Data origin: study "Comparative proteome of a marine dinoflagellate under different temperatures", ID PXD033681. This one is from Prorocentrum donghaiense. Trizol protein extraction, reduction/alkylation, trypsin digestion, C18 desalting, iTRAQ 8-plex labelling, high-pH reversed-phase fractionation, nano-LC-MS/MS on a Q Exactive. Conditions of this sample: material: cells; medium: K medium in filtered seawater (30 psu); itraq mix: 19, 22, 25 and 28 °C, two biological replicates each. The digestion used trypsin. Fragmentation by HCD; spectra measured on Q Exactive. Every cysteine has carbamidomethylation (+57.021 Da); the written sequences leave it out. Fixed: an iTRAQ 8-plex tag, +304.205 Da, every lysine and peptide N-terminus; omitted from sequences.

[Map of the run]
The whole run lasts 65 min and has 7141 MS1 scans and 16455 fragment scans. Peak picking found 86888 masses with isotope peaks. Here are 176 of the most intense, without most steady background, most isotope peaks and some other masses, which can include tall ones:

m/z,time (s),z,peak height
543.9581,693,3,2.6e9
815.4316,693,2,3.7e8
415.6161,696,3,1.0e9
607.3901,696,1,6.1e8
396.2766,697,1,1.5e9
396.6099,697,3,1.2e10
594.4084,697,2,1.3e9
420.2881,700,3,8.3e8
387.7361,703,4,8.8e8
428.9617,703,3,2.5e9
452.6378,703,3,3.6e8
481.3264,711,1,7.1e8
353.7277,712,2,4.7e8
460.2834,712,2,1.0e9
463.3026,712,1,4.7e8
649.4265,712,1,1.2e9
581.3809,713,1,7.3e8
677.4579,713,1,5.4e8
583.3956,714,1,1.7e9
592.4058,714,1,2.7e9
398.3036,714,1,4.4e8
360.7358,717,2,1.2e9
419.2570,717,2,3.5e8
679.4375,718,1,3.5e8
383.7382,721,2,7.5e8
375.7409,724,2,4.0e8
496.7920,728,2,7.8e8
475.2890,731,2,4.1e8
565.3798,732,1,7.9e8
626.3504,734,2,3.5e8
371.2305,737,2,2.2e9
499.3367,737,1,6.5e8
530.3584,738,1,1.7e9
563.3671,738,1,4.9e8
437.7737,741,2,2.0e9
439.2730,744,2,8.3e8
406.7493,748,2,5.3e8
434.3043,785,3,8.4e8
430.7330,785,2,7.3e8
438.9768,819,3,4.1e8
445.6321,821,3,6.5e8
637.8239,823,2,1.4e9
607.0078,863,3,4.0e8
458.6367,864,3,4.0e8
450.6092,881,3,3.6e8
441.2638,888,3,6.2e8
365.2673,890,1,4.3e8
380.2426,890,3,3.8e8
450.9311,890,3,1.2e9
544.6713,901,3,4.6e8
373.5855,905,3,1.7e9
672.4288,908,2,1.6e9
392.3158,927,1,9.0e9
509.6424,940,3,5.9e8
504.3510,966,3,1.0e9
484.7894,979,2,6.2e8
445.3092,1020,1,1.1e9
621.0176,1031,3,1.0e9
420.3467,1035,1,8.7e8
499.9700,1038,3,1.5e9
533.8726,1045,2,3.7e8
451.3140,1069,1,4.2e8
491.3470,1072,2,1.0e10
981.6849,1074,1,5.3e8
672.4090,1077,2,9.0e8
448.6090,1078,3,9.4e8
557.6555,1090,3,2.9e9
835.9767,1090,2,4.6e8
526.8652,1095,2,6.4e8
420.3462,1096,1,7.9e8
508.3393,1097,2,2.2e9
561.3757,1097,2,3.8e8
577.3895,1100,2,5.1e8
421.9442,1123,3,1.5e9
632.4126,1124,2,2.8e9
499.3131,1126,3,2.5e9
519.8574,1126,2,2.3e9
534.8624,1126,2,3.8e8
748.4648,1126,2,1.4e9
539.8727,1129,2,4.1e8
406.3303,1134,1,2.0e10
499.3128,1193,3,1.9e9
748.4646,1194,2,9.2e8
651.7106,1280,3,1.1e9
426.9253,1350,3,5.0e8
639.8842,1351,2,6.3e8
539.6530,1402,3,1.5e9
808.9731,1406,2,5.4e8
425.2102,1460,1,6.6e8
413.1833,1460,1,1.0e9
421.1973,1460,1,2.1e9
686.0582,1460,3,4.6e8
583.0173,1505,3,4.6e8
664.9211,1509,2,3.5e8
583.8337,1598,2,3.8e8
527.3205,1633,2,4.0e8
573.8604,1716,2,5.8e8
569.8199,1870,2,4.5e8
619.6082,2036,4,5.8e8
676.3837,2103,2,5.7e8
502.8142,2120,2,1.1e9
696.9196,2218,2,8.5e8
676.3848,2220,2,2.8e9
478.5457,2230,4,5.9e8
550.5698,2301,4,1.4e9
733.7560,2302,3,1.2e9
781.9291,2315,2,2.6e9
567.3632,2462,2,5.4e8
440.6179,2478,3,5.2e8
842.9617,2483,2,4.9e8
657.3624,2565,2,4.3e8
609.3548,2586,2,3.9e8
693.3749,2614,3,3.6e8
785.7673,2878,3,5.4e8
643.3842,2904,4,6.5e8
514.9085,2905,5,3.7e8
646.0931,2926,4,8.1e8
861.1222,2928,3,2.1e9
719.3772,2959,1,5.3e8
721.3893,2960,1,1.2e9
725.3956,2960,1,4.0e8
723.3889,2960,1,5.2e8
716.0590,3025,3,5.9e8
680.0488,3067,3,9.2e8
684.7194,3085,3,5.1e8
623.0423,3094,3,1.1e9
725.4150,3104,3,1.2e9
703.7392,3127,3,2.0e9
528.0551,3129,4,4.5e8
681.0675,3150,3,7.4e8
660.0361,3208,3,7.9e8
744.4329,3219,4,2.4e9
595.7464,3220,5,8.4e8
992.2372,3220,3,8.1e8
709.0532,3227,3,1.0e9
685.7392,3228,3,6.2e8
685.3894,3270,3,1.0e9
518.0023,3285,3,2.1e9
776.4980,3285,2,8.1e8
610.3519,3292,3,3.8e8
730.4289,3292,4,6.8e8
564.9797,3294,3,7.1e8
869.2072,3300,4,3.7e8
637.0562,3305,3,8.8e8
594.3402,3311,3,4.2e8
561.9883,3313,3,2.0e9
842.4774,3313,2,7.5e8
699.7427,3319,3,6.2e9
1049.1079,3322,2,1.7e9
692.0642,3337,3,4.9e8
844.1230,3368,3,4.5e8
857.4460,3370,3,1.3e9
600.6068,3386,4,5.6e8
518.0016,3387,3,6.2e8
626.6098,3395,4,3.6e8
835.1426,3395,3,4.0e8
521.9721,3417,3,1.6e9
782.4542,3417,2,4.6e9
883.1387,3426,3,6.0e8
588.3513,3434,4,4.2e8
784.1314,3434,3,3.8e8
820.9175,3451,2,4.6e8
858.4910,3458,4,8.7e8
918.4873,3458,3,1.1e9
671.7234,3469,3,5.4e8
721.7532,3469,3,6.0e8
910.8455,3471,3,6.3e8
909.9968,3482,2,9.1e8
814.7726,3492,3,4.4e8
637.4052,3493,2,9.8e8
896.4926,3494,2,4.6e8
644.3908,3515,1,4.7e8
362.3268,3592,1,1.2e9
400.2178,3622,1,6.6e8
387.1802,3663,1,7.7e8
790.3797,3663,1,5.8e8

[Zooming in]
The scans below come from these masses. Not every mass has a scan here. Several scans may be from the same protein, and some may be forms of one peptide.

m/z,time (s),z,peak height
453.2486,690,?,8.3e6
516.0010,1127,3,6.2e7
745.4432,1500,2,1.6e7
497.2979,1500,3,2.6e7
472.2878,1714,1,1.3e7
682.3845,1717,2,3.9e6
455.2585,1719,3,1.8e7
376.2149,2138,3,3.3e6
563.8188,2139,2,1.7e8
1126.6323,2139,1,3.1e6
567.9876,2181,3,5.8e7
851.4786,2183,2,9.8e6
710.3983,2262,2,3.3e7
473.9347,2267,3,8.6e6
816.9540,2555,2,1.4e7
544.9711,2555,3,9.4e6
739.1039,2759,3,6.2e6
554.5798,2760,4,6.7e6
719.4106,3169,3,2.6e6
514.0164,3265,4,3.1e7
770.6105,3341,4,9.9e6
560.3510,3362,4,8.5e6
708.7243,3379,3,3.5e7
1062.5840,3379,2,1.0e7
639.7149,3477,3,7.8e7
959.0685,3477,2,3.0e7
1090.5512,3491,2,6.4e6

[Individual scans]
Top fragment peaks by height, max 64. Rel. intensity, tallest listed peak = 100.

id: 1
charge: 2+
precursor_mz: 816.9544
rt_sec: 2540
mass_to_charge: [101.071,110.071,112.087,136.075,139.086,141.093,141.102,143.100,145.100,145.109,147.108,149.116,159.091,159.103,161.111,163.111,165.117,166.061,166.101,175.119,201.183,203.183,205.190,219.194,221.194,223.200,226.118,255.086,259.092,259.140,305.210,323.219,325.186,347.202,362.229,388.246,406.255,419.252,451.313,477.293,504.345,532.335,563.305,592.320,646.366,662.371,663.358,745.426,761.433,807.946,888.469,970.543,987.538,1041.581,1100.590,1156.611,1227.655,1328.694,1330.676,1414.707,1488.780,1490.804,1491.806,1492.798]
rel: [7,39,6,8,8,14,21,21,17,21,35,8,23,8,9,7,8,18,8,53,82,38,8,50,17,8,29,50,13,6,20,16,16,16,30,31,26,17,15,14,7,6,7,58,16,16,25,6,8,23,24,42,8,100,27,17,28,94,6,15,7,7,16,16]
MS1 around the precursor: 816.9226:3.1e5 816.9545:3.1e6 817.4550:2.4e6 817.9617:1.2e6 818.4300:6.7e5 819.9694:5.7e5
Interpreted peaks: 175.119 y1, 347.202 y3, 646.366 y5, 745.426 y6, 970.543 y8, 1041.581 y9, 1156.611 y10, 1227.655 y11, 406.255 b1, 477.293 b2, 592.320 b3, 663.358 b4, 888.469 b6, 987.538 b7, 259.140 y2-NH3, 807.946 precursor-H2O++, 325.186 int(PQV), 101.071 immonium Q, 112.087 immonium R-NH3, 159.091 immonium W, 305.210 intact tag
Suggested sequence: TADAPQVWLATR [almost certain]
Source protein: Uncharacterized protein (PCOR1329_LOCUS63255, A0ABN9W3Y1, Prorocentrum cordatum)

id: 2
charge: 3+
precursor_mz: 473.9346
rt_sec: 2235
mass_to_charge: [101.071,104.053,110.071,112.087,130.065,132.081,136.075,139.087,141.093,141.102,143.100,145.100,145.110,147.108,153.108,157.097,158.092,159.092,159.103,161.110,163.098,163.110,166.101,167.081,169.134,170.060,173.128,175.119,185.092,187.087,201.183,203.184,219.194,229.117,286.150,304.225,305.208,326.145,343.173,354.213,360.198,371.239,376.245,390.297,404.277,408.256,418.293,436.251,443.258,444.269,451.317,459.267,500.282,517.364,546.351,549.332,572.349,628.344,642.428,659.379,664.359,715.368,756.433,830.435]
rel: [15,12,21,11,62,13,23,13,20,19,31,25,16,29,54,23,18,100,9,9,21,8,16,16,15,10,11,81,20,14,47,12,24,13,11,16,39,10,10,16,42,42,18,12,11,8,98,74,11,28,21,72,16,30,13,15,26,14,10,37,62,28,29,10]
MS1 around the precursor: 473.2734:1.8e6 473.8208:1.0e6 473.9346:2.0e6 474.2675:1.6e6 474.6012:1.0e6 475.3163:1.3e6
Interpreted peaks: 175.119 y1, 360.198 y3, 459.267 y4, 572.349 y5, 659.379 y6, 756.433 y7, 436.251 b1, 549.332 b2, 664.359 b3, 158.092 y1-NH3, 286.150 y2-NH3, 343.173 y3-NH3, 830.435 b5-H2O, 408.256 a1, 101.071 immonium Q, 104.053 immonium M, 112.087 immonium R-NH3
Suggested sequence: MLDPSIVGQR [almost certain]
Source protein: ATP synthase subunit beta (PCOR1329_LOCUS64406, A0ABN9W8K3, Prorocentrum cordatum)

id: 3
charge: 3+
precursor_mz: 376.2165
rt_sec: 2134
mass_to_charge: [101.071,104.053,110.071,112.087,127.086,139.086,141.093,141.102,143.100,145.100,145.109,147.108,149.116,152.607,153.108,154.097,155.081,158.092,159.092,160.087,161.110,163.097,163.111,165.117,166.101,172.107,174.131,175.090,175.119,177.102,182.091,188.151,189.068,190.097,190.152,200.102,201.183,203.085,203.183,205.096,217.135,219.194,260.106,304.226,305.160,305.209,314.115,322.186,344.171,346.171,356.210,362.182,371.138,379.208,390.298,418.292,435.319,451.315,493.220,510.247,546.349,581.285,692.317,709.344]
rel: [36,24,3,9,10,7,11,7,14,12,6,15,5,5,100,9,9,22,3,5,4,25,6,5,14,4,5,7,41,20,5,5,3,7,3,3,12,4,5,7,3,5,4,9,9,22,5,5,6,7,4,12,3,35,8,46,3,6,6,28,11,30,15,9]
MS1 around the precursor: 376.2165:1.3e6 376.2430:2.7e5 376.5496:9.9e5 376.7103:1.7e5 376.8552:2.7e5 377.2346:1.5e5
Interpreted peaks: 175.119 y1, 322.186 y2, 379.208 y3, 510.247 y4, 581.285 y5, 709.344 y6, 418.292 b1, 546.349 b2, 158.092 y1-NH3, 305.160 y2-NH3, 362.182 y3-NH3, 493.220 y4-NH3, 692.317 y6-NH3, 390.298 a1, 260.106 int(AMG), 101.071 immonium Q, 104.053 immonium M, 112.087 immonium R-NH3, 305.209 intact tag
Suggested sequence: IQAMGFR [almost certain]
Source protein: Photosynthesis system II assembly factor Ycf48/Hcf136-like domain-containing protein (PCOR1329_LOCUS42179, A0ABN9TTD9, Prorocentrum cordatum)

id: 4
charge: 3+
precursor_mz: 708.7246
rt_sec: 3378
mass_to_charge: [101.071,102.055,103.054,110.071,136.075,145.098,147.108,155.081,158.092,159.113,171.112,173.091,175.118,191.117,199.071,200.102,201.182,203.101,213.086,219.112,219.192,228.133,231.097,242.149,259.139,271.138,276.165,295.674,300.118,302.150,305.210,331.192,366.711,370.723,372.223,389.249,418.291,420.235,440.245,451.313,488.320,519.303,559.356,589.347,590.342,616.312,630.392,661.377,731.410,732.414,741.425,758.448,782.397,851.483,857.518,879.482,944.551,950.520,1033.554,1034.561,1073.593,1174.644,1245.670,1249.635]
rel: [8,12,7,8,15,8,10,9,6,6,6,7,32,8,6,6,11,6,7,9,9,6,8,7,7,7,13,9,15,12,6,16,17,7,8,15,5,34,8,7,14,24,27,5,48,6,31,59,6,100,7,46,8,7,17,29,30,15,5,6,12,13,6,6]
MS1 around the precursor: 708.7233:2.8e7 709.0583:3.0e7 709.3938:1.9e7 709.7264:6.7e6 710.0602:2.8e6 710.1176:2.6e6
Interpreted peaks: 175.118 y1, 276.165 y2, 389.249 y3, 488.320 y4, 559.356 y5, 630.392 y6, 758.448 y7, 857.518 y8, 944.551 y9, 1073.593 y10, 1174.644 y11, 1245.670 y12, 420.235 b1, 519.303 b2, 590.342 b3, 661.377 b4, 732.414 b5, 879.482 b6, 950.520 b7, 158.092 y1-NH3, 259.139 y2-NH3, 372.223 y3-NH3, 741.425 y7-NH3, 370.723 y7-H2O++, 1033.554 b8-H2O, 1249.635 b10-H2O, 155.081 int(AT-H2O), 171.112 int(VA), 173.091 int(AT), 191.117 int(AF-CO), 200.102 int(QA), 203.101 int(TE-CO), 213.086 int(TE-H2O), 219.112 int(AF), 228.133 int(VQ), 231.097 int(TE), 242.149 int(VAA), 271.138 int(QAA), 101.071 immonium Q, 102.055 immonium E, 305.210 intact tag, 1034.561 b8-H2O 13C
Suggested sequence: DVAAAFATESVQAAVLTR [almost certain]
Source protein: Uncharacterized protein (PCOR1329_LOCUS63255, A0ABN9W3Y1, Prorocentrum cordatum)

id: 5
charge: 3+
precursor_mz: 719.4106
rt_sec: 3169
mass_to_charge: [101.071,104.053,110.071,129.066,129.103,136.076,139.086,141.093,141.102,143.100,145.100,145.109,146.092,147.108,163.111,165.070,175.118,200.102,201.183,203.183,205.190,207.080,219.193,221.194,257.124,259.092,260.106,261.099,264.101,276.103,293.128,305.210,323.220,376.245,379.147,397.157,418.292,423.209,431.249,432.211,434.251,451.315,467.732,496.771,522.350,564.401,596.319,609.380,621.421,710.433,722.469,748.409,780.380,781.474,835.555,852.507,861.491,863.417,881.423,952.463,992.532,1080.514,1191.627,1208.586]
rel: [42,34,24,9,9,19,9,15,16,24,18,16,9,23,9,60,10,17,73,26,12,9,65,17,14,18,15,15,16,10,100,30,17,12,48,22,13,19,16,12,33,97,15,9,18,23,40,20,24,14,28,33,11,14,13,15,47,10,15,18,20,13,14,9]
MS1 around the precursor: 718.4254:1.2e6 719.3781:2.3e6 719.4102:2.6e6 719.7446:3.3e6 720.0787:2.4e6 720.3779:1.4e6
Interpreted peaks: 451.315 y1, 564.401 y2, 621.421 y3, 722.469 y4, 835.555 y5, 434.251 b1, 780.380 b4, 881.423 b5, 952.463 b6, 1080.514 b7, 1208.586 b8, 863.417 b5-H2O, 101.071 immonium Q, 104.053 immonium M, 305.210 intact tag
Suggested sequence: EMNTTAQQLLTGIK [almost certain]
Source protein: ATP synthase subunit beta (PCOR1329_LOCUS64406, A0ABN9W8K3, Prorocentrum cordatum)

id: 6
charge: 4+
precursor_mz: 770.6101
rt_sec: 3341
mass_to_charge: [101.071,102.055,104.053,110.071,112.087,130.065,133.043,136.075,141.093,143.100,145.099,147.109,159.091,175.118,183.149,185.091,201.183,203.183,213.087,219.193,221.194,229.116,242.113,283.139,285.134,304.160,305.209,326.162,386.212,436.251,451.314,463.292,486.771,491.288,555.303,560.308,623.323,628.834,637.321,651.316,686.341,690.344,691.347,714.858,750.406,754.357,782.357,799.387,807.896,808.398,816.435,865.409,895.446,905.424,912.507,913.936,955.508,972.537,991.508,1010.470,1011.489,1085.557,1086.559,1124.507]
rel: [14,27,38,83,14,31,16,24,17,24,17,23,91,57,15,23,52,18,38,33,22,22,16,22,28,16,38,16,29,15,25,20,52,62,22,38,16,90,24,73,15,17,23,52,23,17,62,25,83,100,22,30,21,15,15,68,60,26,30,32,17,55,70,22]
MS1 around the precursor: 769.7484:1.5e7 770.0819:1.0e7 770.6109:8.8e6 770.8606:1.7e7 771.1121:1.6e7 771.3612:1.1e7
Interpreted peaks: 175.118 y1, 386.212 y3, 972.537 y8, 486.771 y8++, 555.303 y9++, 628.834 y10++, 686.341 y11++, 714.858 y12++, 807.896 y13++, 865.409 y14++, 913.936 y15++, 491.288 b1, 651.316 b2, 782.357 b3, 895.446 b4, 1010.470 b5, 1124.507 b6, 955.508 y8-NH3, 799.387 y13-NH3++, 905.424 y15-NH3++, 463.292 a1, 623.323 a2, 754.357 a3, 185.091 int(PD-CO), 213.087 int(PD), 229.116 int(ID), 285.134 int(FH), 102.055 immonium E, 104.053 immonium M, 110.071 immonium H, 112.087 immonium R-NH3, 133.043 immonium C(cam), 136.075 immonium Y, 159.091 immonium W, 305.209 intact tag, 808.398 y13++ 13C
Suggested sequence: WCMIDNEPDWGDFHPLGYRPNR [almost certain]
Source protein: Uncharacterized protein (PCOR1329_LOCUS80114, A0ABN9XYV4, Prorocentrum cordatum)

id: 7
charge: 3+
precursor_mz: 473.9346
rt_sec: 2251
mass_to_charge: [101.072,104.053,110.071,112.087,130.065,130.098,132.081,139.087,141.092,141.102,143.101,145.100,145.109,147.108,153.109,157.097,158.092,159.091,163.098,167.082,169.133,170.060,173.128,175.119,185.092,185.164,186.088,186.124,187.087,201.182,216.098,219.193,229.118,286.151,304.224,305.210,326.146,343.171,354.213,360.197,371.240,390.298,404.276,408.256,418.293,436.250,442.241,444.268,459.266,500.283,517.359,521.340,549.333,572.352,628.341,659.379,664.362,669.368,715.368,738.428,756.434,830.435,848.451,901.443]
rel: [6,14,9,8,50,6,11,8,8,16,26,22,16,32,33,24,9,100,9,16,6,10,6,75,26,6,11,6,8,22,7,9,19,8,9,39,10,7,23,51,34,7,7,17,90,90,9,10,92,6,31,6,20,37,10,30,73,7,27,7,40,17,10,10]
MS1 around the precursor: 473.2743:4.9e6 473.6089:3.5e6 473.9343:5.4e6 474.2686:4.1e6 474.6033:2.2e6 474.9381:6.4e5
Same precursor as scan 2 and at about the same time. The peaks in common include scan 2's b2, b3, y1, y3, y4, y5, y6 and y7.
Interpreted peaks: 175.119 y1, 360.197 y3, 459.266 y4, 572.352 y5, 659.379 y6, 756.434 y7, 436.250 b1, 549.333 b2, 664.362 b3, 848.451 b5, 158.092 y1-NH3, 286.151 y2-NH3, 343.171 y3-NH3, 442.241 y4-NH3, 738.428 y7-H2O, 830.435 b5-H2O, 408.256 a1, 521.340 a2, 157.097 int(VG), 167.082 int(PS-H2O), 185.092 int(PS), 186.088 int(GQ), 229.118 int(LD), 101.072 immonium Q, 104.053 immonium M, 112.087 immonium R-NH3, 305.210 intact tag
Suggested sequence: MLDPSIVGQR [almost certain]
Source protein: ATP synthase subunit beta (PCOR1329_LOCUS64406, A0ABN9W8K3, Prorocentrum cordatum)

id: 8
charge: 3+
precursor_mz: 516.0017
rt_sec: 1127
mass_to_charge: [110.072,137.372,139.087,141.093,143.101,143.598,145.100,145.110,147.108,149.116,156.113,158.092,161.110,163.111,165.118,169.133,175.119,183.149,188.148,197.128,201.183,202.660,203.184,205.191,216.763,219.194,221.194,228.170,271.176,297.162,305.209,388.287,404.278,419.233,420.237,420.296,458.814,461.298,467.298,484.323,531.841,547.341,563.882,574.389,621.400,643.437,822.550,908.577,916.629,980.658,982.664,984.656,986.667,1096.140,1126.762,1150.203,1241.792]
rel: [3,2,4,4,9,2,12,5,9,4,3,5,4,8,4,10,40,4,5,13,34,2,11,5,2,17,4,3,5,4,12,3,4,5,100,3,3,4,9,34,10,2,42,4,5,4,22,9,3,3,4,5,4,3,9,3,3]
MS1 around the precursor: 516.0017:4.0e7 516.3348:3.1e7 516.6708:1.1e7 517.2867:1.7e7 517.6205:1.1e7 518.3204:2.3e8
Interpreted peaks: 175.119 y1, 484.323 y4, 916.629 y5, 458.814 y5++, 1126.762 y7, 563.882 y7++, 420.237 b1, 531.841 b4++, 158.092 y1-NH3, 271.176 y2-NH3, 467.298 y4-NH3, 169.133 int(PV-CO), 197.128 int(PV)
Suggested sequence: DPIKPVLR [more likely than not]
Source protein: EIF3d (PCOR1329_LOCUS85606, A0ABN9YIQ7, Prorocentrum cordatum), if the peptide is right

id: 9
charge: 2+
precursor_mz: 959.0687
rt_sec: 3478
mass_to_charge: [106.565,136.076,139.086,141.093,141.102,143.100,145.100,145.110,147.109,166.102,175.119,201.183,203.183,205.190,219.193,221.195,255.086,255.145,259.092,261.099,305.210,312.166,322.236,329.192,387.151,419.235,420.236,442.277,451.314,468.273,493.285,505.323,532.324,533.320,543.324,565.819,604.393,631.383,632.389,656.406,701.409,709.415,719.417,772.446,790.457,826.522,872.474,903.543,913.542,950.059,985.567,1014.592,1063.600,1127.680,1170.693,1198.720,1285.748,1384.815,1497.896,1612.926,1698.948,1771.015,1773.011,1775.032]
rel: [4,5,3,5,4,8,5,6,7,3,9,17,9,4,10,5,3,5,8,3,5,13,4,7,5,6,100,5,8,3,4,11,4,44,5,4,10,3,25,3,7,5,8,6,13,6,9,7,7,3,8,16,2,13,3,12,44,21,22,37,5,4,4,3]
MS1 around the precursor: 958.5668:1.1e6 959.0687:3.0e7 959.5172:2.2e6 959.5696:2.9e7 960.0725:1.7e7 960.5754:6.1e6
Interpreted peaks: 175.119 y1, 329.192 y3, 442.277 y4, 543.324 y5, 656.406 y6, 826.522 y8, 913.542 y9, 1014.592 y10, 1127.680 y11, 1198.720 y12, 1285.748 y13, 1384.815 y14, 1497.896 y15, 420.236 b1, 533.320 b2, 632.389 b3, 719.417 b4, 790.457 b5, 903.543 b6, 255.145 y2-NH3, 312.166 y3-NH3, 701.409 b4-H2O, 772.446 b5-H2O, 505.323 a2, 604.393 a3, 950.059 precursor-H2O++, 305.210 intact tag
Suggested sequence: DLVSALTSGLLTIGPR [almost certain]
Source protein: ATP citrate synthase (PCOR1329_LOCUS25618, A0ABN9S1B1, Prorocentrum cordatum)

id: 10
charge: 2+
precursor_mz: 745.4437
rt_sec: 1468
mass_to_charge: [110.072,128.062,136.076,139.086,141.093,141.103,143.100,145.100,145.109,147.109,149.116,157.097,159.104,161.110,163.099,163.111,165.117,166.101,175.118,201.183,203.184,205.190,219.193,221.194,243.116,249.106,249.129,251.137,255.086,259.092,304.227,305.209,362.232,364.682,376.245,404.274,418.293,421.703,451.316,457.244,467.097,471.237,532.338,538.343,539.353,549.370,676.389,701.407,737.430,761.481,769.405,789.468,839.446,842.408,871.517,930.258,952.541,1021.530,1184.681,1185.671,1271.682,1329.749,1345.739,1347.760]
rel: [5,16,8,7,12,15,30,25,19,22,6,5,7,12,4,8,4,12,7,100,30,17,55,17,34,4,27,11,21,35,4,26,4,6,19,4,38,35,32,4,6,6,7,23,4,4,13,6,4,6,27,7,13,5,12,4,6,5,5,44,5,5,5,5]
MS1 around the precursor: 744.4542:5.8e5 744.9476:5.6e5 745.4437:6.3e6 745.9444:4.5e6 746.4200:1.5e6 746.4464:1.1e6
Interpreted peaks: 451.316 y1, 538.343 y2, 701.407 y3, 871.517 y5, 418.293 b1, 532.338 b2, 676.389 b4, 789.468 b5, 952.541 b6, 761.481 a5, 136.076 immonium Y, 305.209 intact tag
Suggested sequence: LNSGLYSK [almost certain]
Source protein: AAA+ ATPase domain-containing protein (PCOR1329_LOCUS51379, A0ABN9UTA5, Prorocentrum cordatum)

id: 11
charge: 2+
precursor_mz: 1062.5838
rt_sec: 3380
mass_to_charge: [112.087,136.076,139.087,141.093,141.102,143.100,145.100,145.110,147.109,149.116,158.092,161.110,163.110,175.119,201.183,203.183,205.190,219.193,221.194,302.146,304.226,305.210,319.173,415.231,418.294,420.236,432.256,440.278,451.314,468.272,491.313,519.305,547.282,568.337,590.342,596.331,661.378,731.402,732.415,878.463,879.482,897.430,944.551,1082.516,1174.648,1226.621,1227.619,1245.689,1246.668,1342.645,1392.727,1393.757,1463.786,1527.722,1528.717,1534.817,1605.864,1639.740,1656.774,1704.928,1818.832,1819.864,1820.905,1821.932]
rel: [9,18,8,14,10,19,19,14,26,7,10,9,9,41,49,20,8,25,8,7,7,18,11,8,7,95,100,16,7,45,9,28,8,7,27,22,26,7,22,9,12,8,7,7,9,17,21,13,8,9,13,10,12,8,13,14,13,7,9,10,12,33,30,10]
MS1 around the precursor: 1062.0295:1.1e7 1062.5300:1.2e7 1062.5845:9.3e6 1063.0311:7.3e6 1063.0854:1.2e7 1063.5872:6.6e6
The same neutral mass as scan 4, in a different charge state and at about the same time. Recurring here: scan 4's b3, b4, b5, b6, y1, y9, y11 and y12.
Interpreted peaks: 175.119 y1, 944.551 y9, 1174.648 y11, 1245.689 y12, 1392.727 y13, 1463.786 y14, 1534.817 y15, 1605.864 y16, 1704.928 y17, 420.236 b1, 519.305 b2, 590.342 b3, 661.378 b4, 732.415 b5, 879.482 b6, 158.092 y1-NH3, 491.313 a2, 112.087 immonium R-NH3, 305.210 intact tag
Suggested sequence: DVAAAFATESVQAAVLTR [almost certain]
Source protein: Uncharacterized protein (PCOR1329_LOCUS63255, A0ABN9W3Y1, Prorocentrum cordatum)

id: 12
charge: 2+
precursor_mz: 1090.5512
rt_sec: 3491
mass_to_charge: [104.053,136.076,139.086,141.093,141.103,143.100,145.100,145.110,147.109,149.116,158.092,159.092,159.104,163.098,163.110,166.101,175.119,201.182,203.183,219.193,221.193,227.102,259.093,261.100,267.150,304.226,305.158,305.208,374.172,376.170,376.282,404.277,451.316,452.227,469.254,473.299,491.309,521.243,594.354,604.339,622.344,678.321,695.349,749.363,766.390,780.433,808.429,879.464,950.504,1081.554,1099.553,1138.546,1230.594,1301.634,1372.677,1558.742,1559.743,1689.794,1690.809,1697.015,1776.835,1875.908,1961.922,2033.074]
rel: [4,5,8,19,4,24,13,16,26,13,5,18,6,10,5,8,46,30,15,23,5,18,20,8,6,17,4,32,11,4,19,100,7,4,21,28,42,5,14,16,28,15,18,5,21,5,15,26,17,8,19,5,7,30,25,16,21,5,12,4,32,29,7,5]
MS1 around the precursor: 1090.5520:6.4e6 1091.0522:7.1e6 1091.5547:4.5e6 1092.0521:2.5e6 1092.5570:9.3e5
Interpreted peaks: 175.119 y1, 469.254 y3, 695.349 y5, 766.390 y6, 1099.553 y9, 1230.594 y10, 1372.677 y12, 1558.742 y13, 1776.835 y15, 404.277 b1, 622.344 b3, 808.429 b4, 879.464 b5, 950.504 b6, 1081.554 b7, 1301.634 b9, 158.092 y1-NH3, 305.158 y2-NH3, 452.227 y3-NH3, 678.321 y5-NH3, 749.363 y6-NH3, 604.339 b3-H2O, 376.282 a1, 594.354 a3, 780.433 a4, 227.102 int(PE), 374.172 int(PEF), 104.053 immonium M, 136.076 immonium Y, 159.092 immonium W, 1559.743 y13 13C
Suggested sequence: VAM[Oxidation]WAAMGYIAPEFFR [almost certain]
Source protein: Uncharacterized protein (PCOR1329_LOCUS44804, A0ABN9U406, Prorocentrum cordatum)

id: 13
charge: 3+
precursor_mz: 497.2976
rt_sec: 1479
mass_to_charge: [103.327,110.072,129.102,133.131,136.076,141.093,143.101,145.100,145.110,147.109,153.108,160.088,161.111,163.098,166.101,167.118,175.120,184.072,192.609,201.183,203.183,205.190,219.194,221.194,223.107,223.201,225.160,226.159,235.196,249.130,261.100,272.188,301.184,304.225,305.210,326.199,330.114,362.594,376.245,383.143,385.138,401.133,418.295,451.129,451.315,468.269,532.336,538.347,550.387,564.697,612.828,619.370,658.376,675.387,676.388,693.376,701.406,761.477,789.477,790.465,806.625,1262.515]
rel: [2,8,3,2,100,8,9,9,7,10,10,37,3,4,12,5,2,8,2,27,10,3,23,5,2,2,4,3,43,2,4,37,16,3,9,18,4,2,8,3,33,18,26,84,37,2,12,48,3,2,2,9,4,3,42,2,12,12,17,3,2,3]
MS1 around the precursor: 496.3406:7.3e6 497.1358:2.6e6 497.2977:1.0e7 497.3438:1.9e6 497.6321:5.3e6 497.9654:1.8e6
Same neutral mass as scan 10, in a different charge state and at about the same time. Shared peaks include that scan's b1, b2, b4, b5, y1, y2 and y3.
Interpreted peaks: 451.315 y1, 226.159 y1++, 538.347 y2, 701.406 y3, 418.295 b1, 532.336 b2, 619.370 b3, 676.388 b4, 789.477 b5, 658.376 b4-H2O, 761.477 a5, 136.076 immonium Y, 305.210 intact tag
Suggested sequence: LNSGLYSK [almost certain]
Source protein: AAA+ ATPase domain-containing protein (PCOR1329_LOCUS51379, A0ABN9UTA5, Prorocentrum cordatum)

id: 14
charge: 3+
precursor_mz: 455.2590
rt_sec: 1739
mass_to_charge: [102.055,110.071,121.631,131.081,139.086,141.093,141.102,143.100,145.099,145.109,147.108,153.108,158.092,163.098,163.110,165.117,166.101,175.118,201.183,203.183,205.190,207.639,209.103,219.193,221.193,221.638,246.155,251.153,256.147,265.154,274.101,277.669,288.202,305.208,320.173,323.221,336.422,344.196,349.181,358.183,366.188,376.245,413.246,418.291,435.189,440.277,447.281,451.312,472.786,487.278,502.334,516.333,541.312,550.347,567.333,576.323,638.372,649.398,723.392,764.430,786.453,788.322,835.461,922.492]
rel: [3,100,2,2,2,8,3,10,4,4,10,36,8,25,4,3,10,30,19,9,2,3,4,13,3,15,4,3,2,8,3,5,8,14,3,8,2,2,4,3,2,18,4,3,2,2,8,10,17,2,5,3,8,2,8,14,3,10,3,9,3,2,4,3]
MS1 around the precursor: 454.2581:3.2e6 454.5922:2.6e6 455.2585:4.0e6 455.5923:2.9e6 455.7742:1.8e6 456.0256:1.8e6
Interpreted peaks: 175.118 y1, 288.202 y2, 502.334 y4, 649.398 y5, 764.430 y6, 835.461 y7, 922.492 y8, 221.638 b1++, 265.154 b2++, 358.183 b4++, 158.092 y1-NH3, 256.147 b2-H2O++, 349.181 b4-H2O++, 274.101 int(SAD), 110.071 immonium H, 305.208 intact tag
Suggested sequence: HSADFTLLR [almost certain]
Source protein: Serine protease (PCOR1329_LOCUS3496, A0ABN9PKD1, Prorocentrum cordatum)

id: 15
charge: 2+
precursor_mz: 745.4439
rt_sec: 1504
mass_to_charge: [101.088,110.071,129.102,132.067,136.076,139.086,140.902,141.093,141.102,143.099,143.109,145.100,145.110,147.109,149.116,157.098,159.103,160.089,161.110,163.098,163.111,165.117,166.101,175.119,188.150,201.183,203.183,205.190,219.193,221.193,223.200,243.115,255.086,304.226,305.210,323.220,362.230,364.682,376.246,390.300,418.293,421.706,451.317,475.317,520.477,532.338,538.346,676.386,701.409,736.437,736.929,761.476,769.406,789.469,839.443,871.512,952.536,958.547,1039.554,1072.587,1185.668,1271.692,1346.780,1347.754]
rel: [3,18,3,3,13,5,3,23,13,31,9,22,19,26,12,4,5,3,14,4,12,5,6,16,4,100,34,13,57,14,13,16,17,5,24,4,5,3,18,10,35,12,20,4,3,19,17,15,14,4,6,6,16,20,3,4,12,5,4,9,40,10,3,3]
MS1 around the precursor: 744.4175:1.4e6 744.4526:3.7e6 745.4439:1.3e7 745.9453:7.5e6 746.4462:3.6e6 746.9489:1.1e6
The same precursor as scan 10. The peaks in common include scan 10's b2, b4, b5, b6, y1, y2, y3 and y5.
Interpreted peaks: 451.317 y1, 538.346 y2, 701.409 y3, 871.512 y5, 958.547 y6, 1072.587 y7, 418.293 b1, 532.338 b2, 676.386 b4, 789.469 b5, 952.536 b6, 1039.554 b7, 390.300 a1, 761.476 a5, 736.437 precursor-H2O++, 736.929 precursor-NH3++, 136.076 immonium Y, 305.210 intact tag
Suggested sequence: LNSGLYSK [almost certain]
Source protein: AAA+ ATPase domain-containing protein (PCOR1329_LOCUS51379, A0ABN9UTA5, Prorocentrum cordatum)

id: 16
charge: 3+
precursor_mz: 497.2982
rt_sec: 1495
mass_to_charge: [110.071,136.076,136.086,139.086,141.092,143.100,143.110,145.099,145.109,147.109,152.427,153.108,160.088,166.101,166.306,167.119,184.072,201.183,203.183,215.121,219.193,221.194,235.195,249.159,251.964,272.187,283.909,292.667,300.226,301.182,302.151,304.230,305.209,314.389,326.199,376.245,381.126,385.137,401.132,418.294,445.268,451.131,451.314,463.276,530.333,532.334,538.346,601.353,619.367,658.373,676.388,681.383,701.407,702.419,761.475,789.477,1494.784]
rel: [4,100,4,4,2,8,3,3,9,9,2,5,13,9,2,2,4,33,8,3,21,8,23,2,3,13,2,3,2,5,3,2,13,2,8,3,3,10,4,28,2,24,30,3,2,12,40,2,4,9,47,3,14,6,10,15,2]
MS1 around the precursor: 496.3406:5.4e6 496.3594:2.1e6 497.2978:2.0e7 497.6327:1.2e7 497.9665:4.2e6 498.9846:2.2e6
The same neutral mass as scan 10, at another charge and at about the same time. Shared peaks include scan 10's b1, b2, b4, b5, y1, y2 and y3.
Interpreted peaks: 451.314 y1, 538.346 y2, 701.407 y3, 418.294 b1, 532.334 b2, 619.367 b3, 676.388 b4, 789.477 b5, 601.353 b3-H2O, 658.373 b4-H2O, 761.475 a5, 136.076 immonium Y, 305.209 intact tag
Suggested sequence: LNSGLYSK [almost certain]
Source protein: AAA+ ATPase domain-containing protein (PCOR1329_LOCUS51379, A0ABN9UTA5, Prorocentrum cordatum)

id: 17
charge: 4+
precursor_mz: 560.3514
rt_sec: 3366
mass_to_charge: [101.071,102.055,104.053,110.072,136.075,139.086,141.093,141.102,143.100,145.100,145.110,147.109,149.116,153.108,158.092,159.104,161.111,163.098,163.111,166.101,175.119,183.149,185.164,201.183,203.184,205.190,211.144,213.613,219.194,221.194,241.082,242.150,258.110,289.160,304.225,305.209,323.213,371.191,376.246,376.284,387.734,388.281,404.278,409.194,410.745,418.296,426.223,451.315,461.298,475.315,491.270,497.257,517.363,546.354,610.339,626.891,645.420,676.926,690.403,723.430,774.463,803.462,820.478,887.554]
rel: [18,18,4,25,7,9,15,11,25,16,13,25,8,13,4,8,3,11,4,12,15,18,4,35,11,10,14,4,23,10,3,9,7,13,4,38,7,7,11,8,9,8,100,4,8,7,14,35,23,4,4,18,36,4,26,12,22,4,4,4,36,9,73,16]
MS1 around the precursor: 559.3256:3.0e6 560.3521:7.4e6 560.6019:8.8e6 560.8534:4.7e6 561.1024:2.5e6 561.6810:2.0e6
Interpreted peaks: no ion series assigned
Suggested sequence: unassigned

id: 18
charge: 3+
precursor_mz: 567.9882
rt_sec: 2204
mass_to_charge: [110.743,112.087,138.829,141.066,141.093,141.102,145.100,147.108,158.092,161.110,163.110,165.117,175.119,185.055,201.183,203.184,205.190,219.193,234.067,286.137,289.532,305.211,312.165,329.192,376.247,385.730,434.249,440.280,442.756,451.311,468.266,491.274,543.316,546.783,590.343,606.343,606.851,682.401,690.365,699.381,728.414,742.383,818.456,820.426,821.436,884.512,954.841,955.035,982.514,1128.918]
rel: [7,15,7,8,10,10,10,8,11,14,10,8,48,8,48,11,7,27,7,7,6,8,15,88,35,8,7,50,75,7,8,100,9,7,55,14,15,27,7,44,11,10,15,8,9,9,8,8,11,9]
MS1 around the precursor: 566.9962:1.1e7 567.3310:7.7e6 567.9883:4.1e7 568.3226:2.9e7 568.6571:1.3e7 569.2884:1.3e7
Interpreted peaks: 175.119 y1, 329.192 y3, 385.730 y7++, 884.512 y8, 442.756 y8++, 606.343 y11++, 376.247 b1, 491.274 b2, 590.343 b3, 818.456 b5, 158.092 y1-NH3, 312.165 y3-NH3, 468.266 y4-NH3, 682.401 y6-NH3, 434.249 y8-NH3++, 982.514 y9-NH3, 112.087 immonium R-NH3, 305.211 intact tag
Suggested sequence: ADVLDNALTRPGR [highly likely]
Source protein: AAA+ ATPase domain-containing protein (PCOR1329_LOCUS51379, A0ABN9UTA5, Prorocentrum cordatum)

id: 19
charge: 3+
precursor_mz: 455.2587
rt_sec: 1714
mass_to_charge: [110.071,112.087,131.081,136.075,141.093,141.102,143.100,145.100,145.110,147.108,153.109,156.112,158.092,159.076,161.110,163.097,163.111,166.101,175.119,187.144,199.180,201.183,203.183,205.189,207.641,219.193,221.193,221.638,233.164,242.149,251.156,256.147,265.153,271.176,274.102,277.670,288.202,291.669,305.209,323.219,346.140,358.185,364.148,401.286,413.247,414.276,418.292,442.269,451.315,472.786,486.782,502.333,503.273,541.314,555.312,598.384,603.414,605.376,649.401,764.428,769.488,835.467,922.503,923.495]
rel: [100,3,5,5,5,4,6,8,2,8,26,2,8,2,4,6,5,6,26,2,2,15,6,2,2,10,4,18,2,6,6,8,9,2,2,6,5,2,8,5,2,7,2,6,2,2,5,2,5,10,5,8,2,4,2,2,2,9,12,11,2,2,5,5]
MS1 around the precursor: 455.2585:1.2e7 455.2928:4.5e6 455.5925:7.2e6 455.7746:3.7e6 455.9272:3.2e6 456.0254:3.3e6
The same precursor as scan 14 and at about the same time. Recurring here: scan 14's b4++, y1, y2, y4, y5, y6, y7 and y8.
Interpreted peaks: 175.119 y1, 288.202 y2, 401.286 y3, 502.333 y4, 649.401 y5, 764.428 y6, 835.467 y7, 922.503 y8, 442.269 b1, 221.638 b1++, 265.153 b2++, 358.185 b4++, 158.092 y1-NH3, 271.176 y2-NH3, 256.147 b2-H2O++, 291.669 b3-H2O++, 414.276 a1, 131.081 int(SA-CO), 159.076 int(SA), 274.102 int(SAD), 346.140 int(DFT-H2O), 364.148 int(DFT), 110.071 immonium H, 112.087 immonium R-NH3
Suggested sequence: HSADFTLLR [almost certain]
Source protein: Serine protease (PCOR1329_LOCUS3496, A0ABN9PKD1, Prorocentrum cordatum)

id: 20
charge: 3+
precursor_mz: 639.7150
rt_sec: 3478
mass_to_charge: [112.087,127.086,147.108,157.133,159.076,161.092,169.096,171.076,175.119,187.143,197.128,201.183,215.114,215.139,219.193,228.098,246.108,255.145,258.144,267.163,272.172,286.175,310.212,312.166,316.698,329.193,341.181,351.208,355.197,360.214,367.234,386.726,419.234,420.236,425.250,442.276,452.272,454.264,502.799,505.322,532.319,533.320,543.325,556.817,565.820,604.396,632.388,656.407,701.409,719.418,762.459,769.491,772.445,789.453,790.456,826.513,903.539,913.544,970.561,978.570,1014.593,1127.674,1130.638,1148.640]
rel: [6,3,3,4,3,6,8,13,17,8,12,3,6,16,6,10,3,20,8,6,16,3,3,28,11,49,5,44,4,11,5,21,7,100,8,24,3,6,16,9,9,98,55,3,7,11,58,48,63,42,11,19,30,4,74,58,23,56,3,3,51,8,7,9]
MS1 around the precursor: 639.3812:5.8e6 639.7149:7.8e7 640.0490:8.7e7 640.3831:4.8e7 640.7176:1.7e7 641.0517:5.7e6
Same neutral mass as scan 9, at another charge and at about the same time. Shared peaks include scan 9's y3, y4, y5, y6, y8, y9, y10 and y11.
Interpreted peaks: 175.119 y1, 272.172 y2, 329.193 y3, 442.276 y4, 543.325 y5, 656.407 y6, 769.491 y7, 826.513 y8, 913.544 y9, 1014.593 y10, 1127.674 y11, 420.236 b1, 533.320 b2, 632.388 b3, 719.418 b4, 790.456 b5, 903.539 b6, 1148.640 b9, 255.145 y2-NH3, 312.166 y3-NH3, 425.250 y4-NH3, 701.409 b4-H2O, 772.445 b5-H2O, 1130.638 b9-H2O, 505.322 a2, 604.396 a3, 762.459 a5, 159.076 int(SA), 187.143 int(LT-CO), 197.128 int(LT-H2O), 215.139 int(LT), 228.098 int(TSG-H2O), 246.108 int(TSG), 258.144 int(VSA), 286.175 int(ALT), 112.087 immonium R-NH3
Suggested sequence: DLVSALTSGLLTIGPR [almost certain]
Source protein: ATP citrate synthase (PCOR1329_LOCUS25618, A0ABN9S1B1, Prorocentrum cordatum)

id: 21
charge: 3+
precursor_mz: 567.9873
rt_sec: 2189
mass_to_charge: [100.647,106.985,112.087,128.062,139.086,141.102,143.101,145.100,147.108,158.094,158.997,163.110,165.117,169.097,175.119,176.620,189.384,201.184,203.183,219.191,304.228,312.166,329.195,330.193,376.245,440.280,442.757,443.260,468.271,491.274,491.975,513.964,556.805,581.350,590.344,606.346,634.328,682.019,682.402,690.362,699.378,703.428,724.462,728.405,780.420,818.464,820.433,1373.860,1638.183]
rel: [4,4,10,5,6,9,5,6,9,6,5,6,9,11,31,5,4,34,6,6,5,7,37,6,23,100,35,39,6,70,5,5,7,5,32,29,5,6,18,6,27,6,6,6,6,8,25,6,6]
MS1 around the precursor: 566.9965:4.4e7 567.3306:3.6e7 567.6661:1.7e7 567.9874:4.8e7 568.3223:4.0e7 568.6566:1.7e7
The same precursor as scan 18 and at about the same time. The peaks in common include scan 18's b1, b2, b3, b5, y1, y3, y8++ and y11++.
Interpreted peaks: 175.119 y1, 329.195 y3, 442.757 y8++, 556.805 y10++, 606.346 y11++, 376.245 b1, 491.274 b2, 590.344 b3, 703.428 b4, 818.464 b5, 158.094 y1-NH3, 312.166 y3-NH3, 468.271 y4-NH3, 682.402 y6-NH3, 112.087 immonium R-NH3, 443.260 y8++ 13C
Suggested sequence: ADVLDNALTRPGR [almost certain]
Source protein: AAA+ ATPase domain-containing protein (PCOR1329_LOCUS51379, A0ABN9UTA5, Prorocentrum cordatum)

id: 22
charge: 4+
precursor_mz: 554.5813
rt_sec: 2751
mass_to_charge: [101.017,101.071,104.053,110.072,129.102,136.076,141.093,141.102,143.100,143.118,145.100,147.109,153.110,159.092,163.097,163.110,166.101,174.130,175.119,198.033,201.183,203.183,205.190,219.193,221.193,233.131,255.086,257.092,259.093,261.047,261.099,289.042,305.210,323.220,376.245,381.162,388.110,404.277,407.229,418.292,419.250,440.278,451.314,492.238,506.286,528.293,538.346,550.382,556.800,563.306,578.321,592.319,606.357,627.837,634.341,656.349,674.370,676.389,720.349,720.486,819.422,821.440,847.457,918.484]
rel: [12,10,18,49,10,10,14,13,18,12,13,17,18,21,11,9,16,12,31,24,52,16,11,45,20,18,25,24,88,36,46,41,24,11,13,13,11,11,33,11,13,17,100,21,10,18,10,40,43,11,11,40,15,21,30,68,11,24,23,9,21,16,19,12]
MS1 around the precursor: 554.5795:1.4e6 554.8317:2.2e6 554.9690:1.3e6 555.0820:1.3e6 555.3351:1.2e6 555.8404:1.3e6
Interpreted peaks: 451.314 y1, 550.382 y2, 720.486 y4, 506.286 b2, 676.389 b4, 407.229 b5++, 528.293 b7++, 556.800 b8++, 592.319 b9++, 627.837 b10++, 656.349 b11++, 110.072 immonium H, 305.210 intact tag
Suggested sequence: SNVAHLEGAAGIAGLVK [almost certain]
Source protein: Uncharacterized protein (PCOR1329_LOCUS63255, A0ABN9W3Y1, Prorocentrum cordatum)

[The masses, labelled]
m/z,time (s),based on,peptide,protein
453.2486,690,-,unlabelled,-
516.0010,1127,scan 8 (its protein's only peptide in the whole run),DPIKPVLR (uncertain),"EIF3d (A0ABN9YIQ7), if the peptide is right (rests on one peptide)"
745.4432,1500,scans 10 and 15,LNSGLYSK,AAA+ ATPase domain-containing protein (A0ABN9UTA5)
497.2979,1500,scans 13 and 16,LNSGLYSK,AAA+ ATPase domain-containing protein (A0ABN9UTA5)
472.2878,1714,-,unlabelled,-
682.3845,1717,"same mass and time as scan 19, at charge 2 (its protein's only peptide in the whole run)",HSADFTLLR,Serine protease (A0ABN9PKD1) (rests on one peptide)
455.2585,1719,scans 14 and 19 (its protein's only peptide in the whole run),HSADFTLLR,Serine protease (A0ABN9PKD1) (rests on one peptide)
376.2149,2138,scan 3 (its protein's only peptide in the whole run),IQAMGFR,Photosynthesis system II assembly factor Ycf48/Hcf136-like domain-containing protein (A0ABN9TTD9) (rests on one peptide)
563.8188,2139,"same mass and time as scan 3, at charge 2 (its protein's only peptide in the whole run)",IQAMGFR,Photosynthesis system II assembly factor Ycf48/Hcf136-like domain-containing protein (A0ABN9TTD9) (rests on one peptide)
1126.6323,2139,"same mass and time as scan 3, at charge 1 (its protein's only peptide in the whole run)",IQAMGFR,Photosynthesis system II assembly factor Ycf48/Hcf136-like domain-containing protein (A0ABN9TTD9) (rests on one peptide)
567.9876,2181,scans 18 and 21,ADVLDNALTRPGR,AAA+ ATPase domain-containing protein (A0ABN9UTA5)
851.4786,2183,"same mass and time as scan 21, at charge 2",ADVLDNALTRPGR,AAA+ ATPase domain-containing protein (A0ABN9UTA5)
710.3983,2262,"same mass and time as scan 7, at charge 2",MLDPSIVGQR,ATP synthase subunit beta (A0ABN9W8K3)
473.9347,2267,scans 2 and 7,MLDPSIVGQR,ATP synthase subunit beta (A0ABN9W8K3)
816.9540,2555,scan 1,TADAPQVWLATR,Uncharacterized protein (A0ABN9W3Y1)
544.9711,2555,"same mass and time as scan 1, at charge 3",TADAPQVWLATR,Uncharacterized protein (A0ABN9W3Y1)
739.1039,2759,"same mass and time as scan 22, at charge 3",SNVAHLEGAAGIAGLVK,Uncharacterized protein (A0ABN9W3Y1)
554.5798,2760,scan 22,SNVAHLEGAAGIAGLVK,Uncharacterized protein (A0ABN9W3Y1)
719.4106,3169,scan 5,EMNTTAQQLLTGIK,ATP synthase subunit beta (A0ABN9W8K3)
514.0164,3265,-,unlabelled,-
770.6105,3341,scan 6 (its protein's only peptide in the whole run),WCMIDNEPDWGDFHPLGYRPNR,Uncharacterized protein (A0ABN9XYV4) (rests on one peptide)
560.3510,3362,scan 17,unlabelled,-
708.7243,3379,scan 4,DVAAAFATESVQAAVLTR,Uncharacterized protein (A0ABN9W3Y1)
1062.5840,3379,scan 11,DVAAAFATESVQAAVLTR,Uncharacterized protein (A0ABN9W3Y1)
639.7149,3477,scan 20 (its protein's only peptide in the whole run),DLVSALTSGLLTIGPR,ATP citrate synthase (A0ABN9S1B1) (rests on one peptide)
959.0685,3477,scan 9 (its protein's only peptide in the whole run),DLVSALTSGLLTIGPR,ATP citrate synthase (A0ABN9S1B1) (rests on one peptide)
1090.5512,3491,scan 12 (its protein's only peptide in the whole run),VAM[Oxidation]WAAMGYIAPEFFR,Uncharacterized protein (A0ABN9U406) (rests on one peptide)

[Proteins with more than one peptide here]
- Scans 1, 4, 11 and 22: 3 peptides of Uncharacterized protein (PCOR1329_LOCUS63255, A0ABN9W3Y1, Prorocentrum cordatum). These scans cover residues 9867-9883, 12126-12137 and 13089-13106 of its 15912 residues.
- Scans 2, 5 and 7: 2 peptides of ATP synthase subunit beta (PCOR1329_LOCUS64406, A0ABN9W8K3, Prorocentrum cordatum). These scans cover residues 193-206 and 426-435 of its 548 residues.
- Scans 10, 13, 15, 16, 18 and 21: 2 peptides of AAA+ ATPase domain-containing protein (PCOR1329_LOCUS51379, A0ABN9UTA5, Prorocentrum cordatum). These scans cover residues 265-277 and 420-427 of its 569 residues.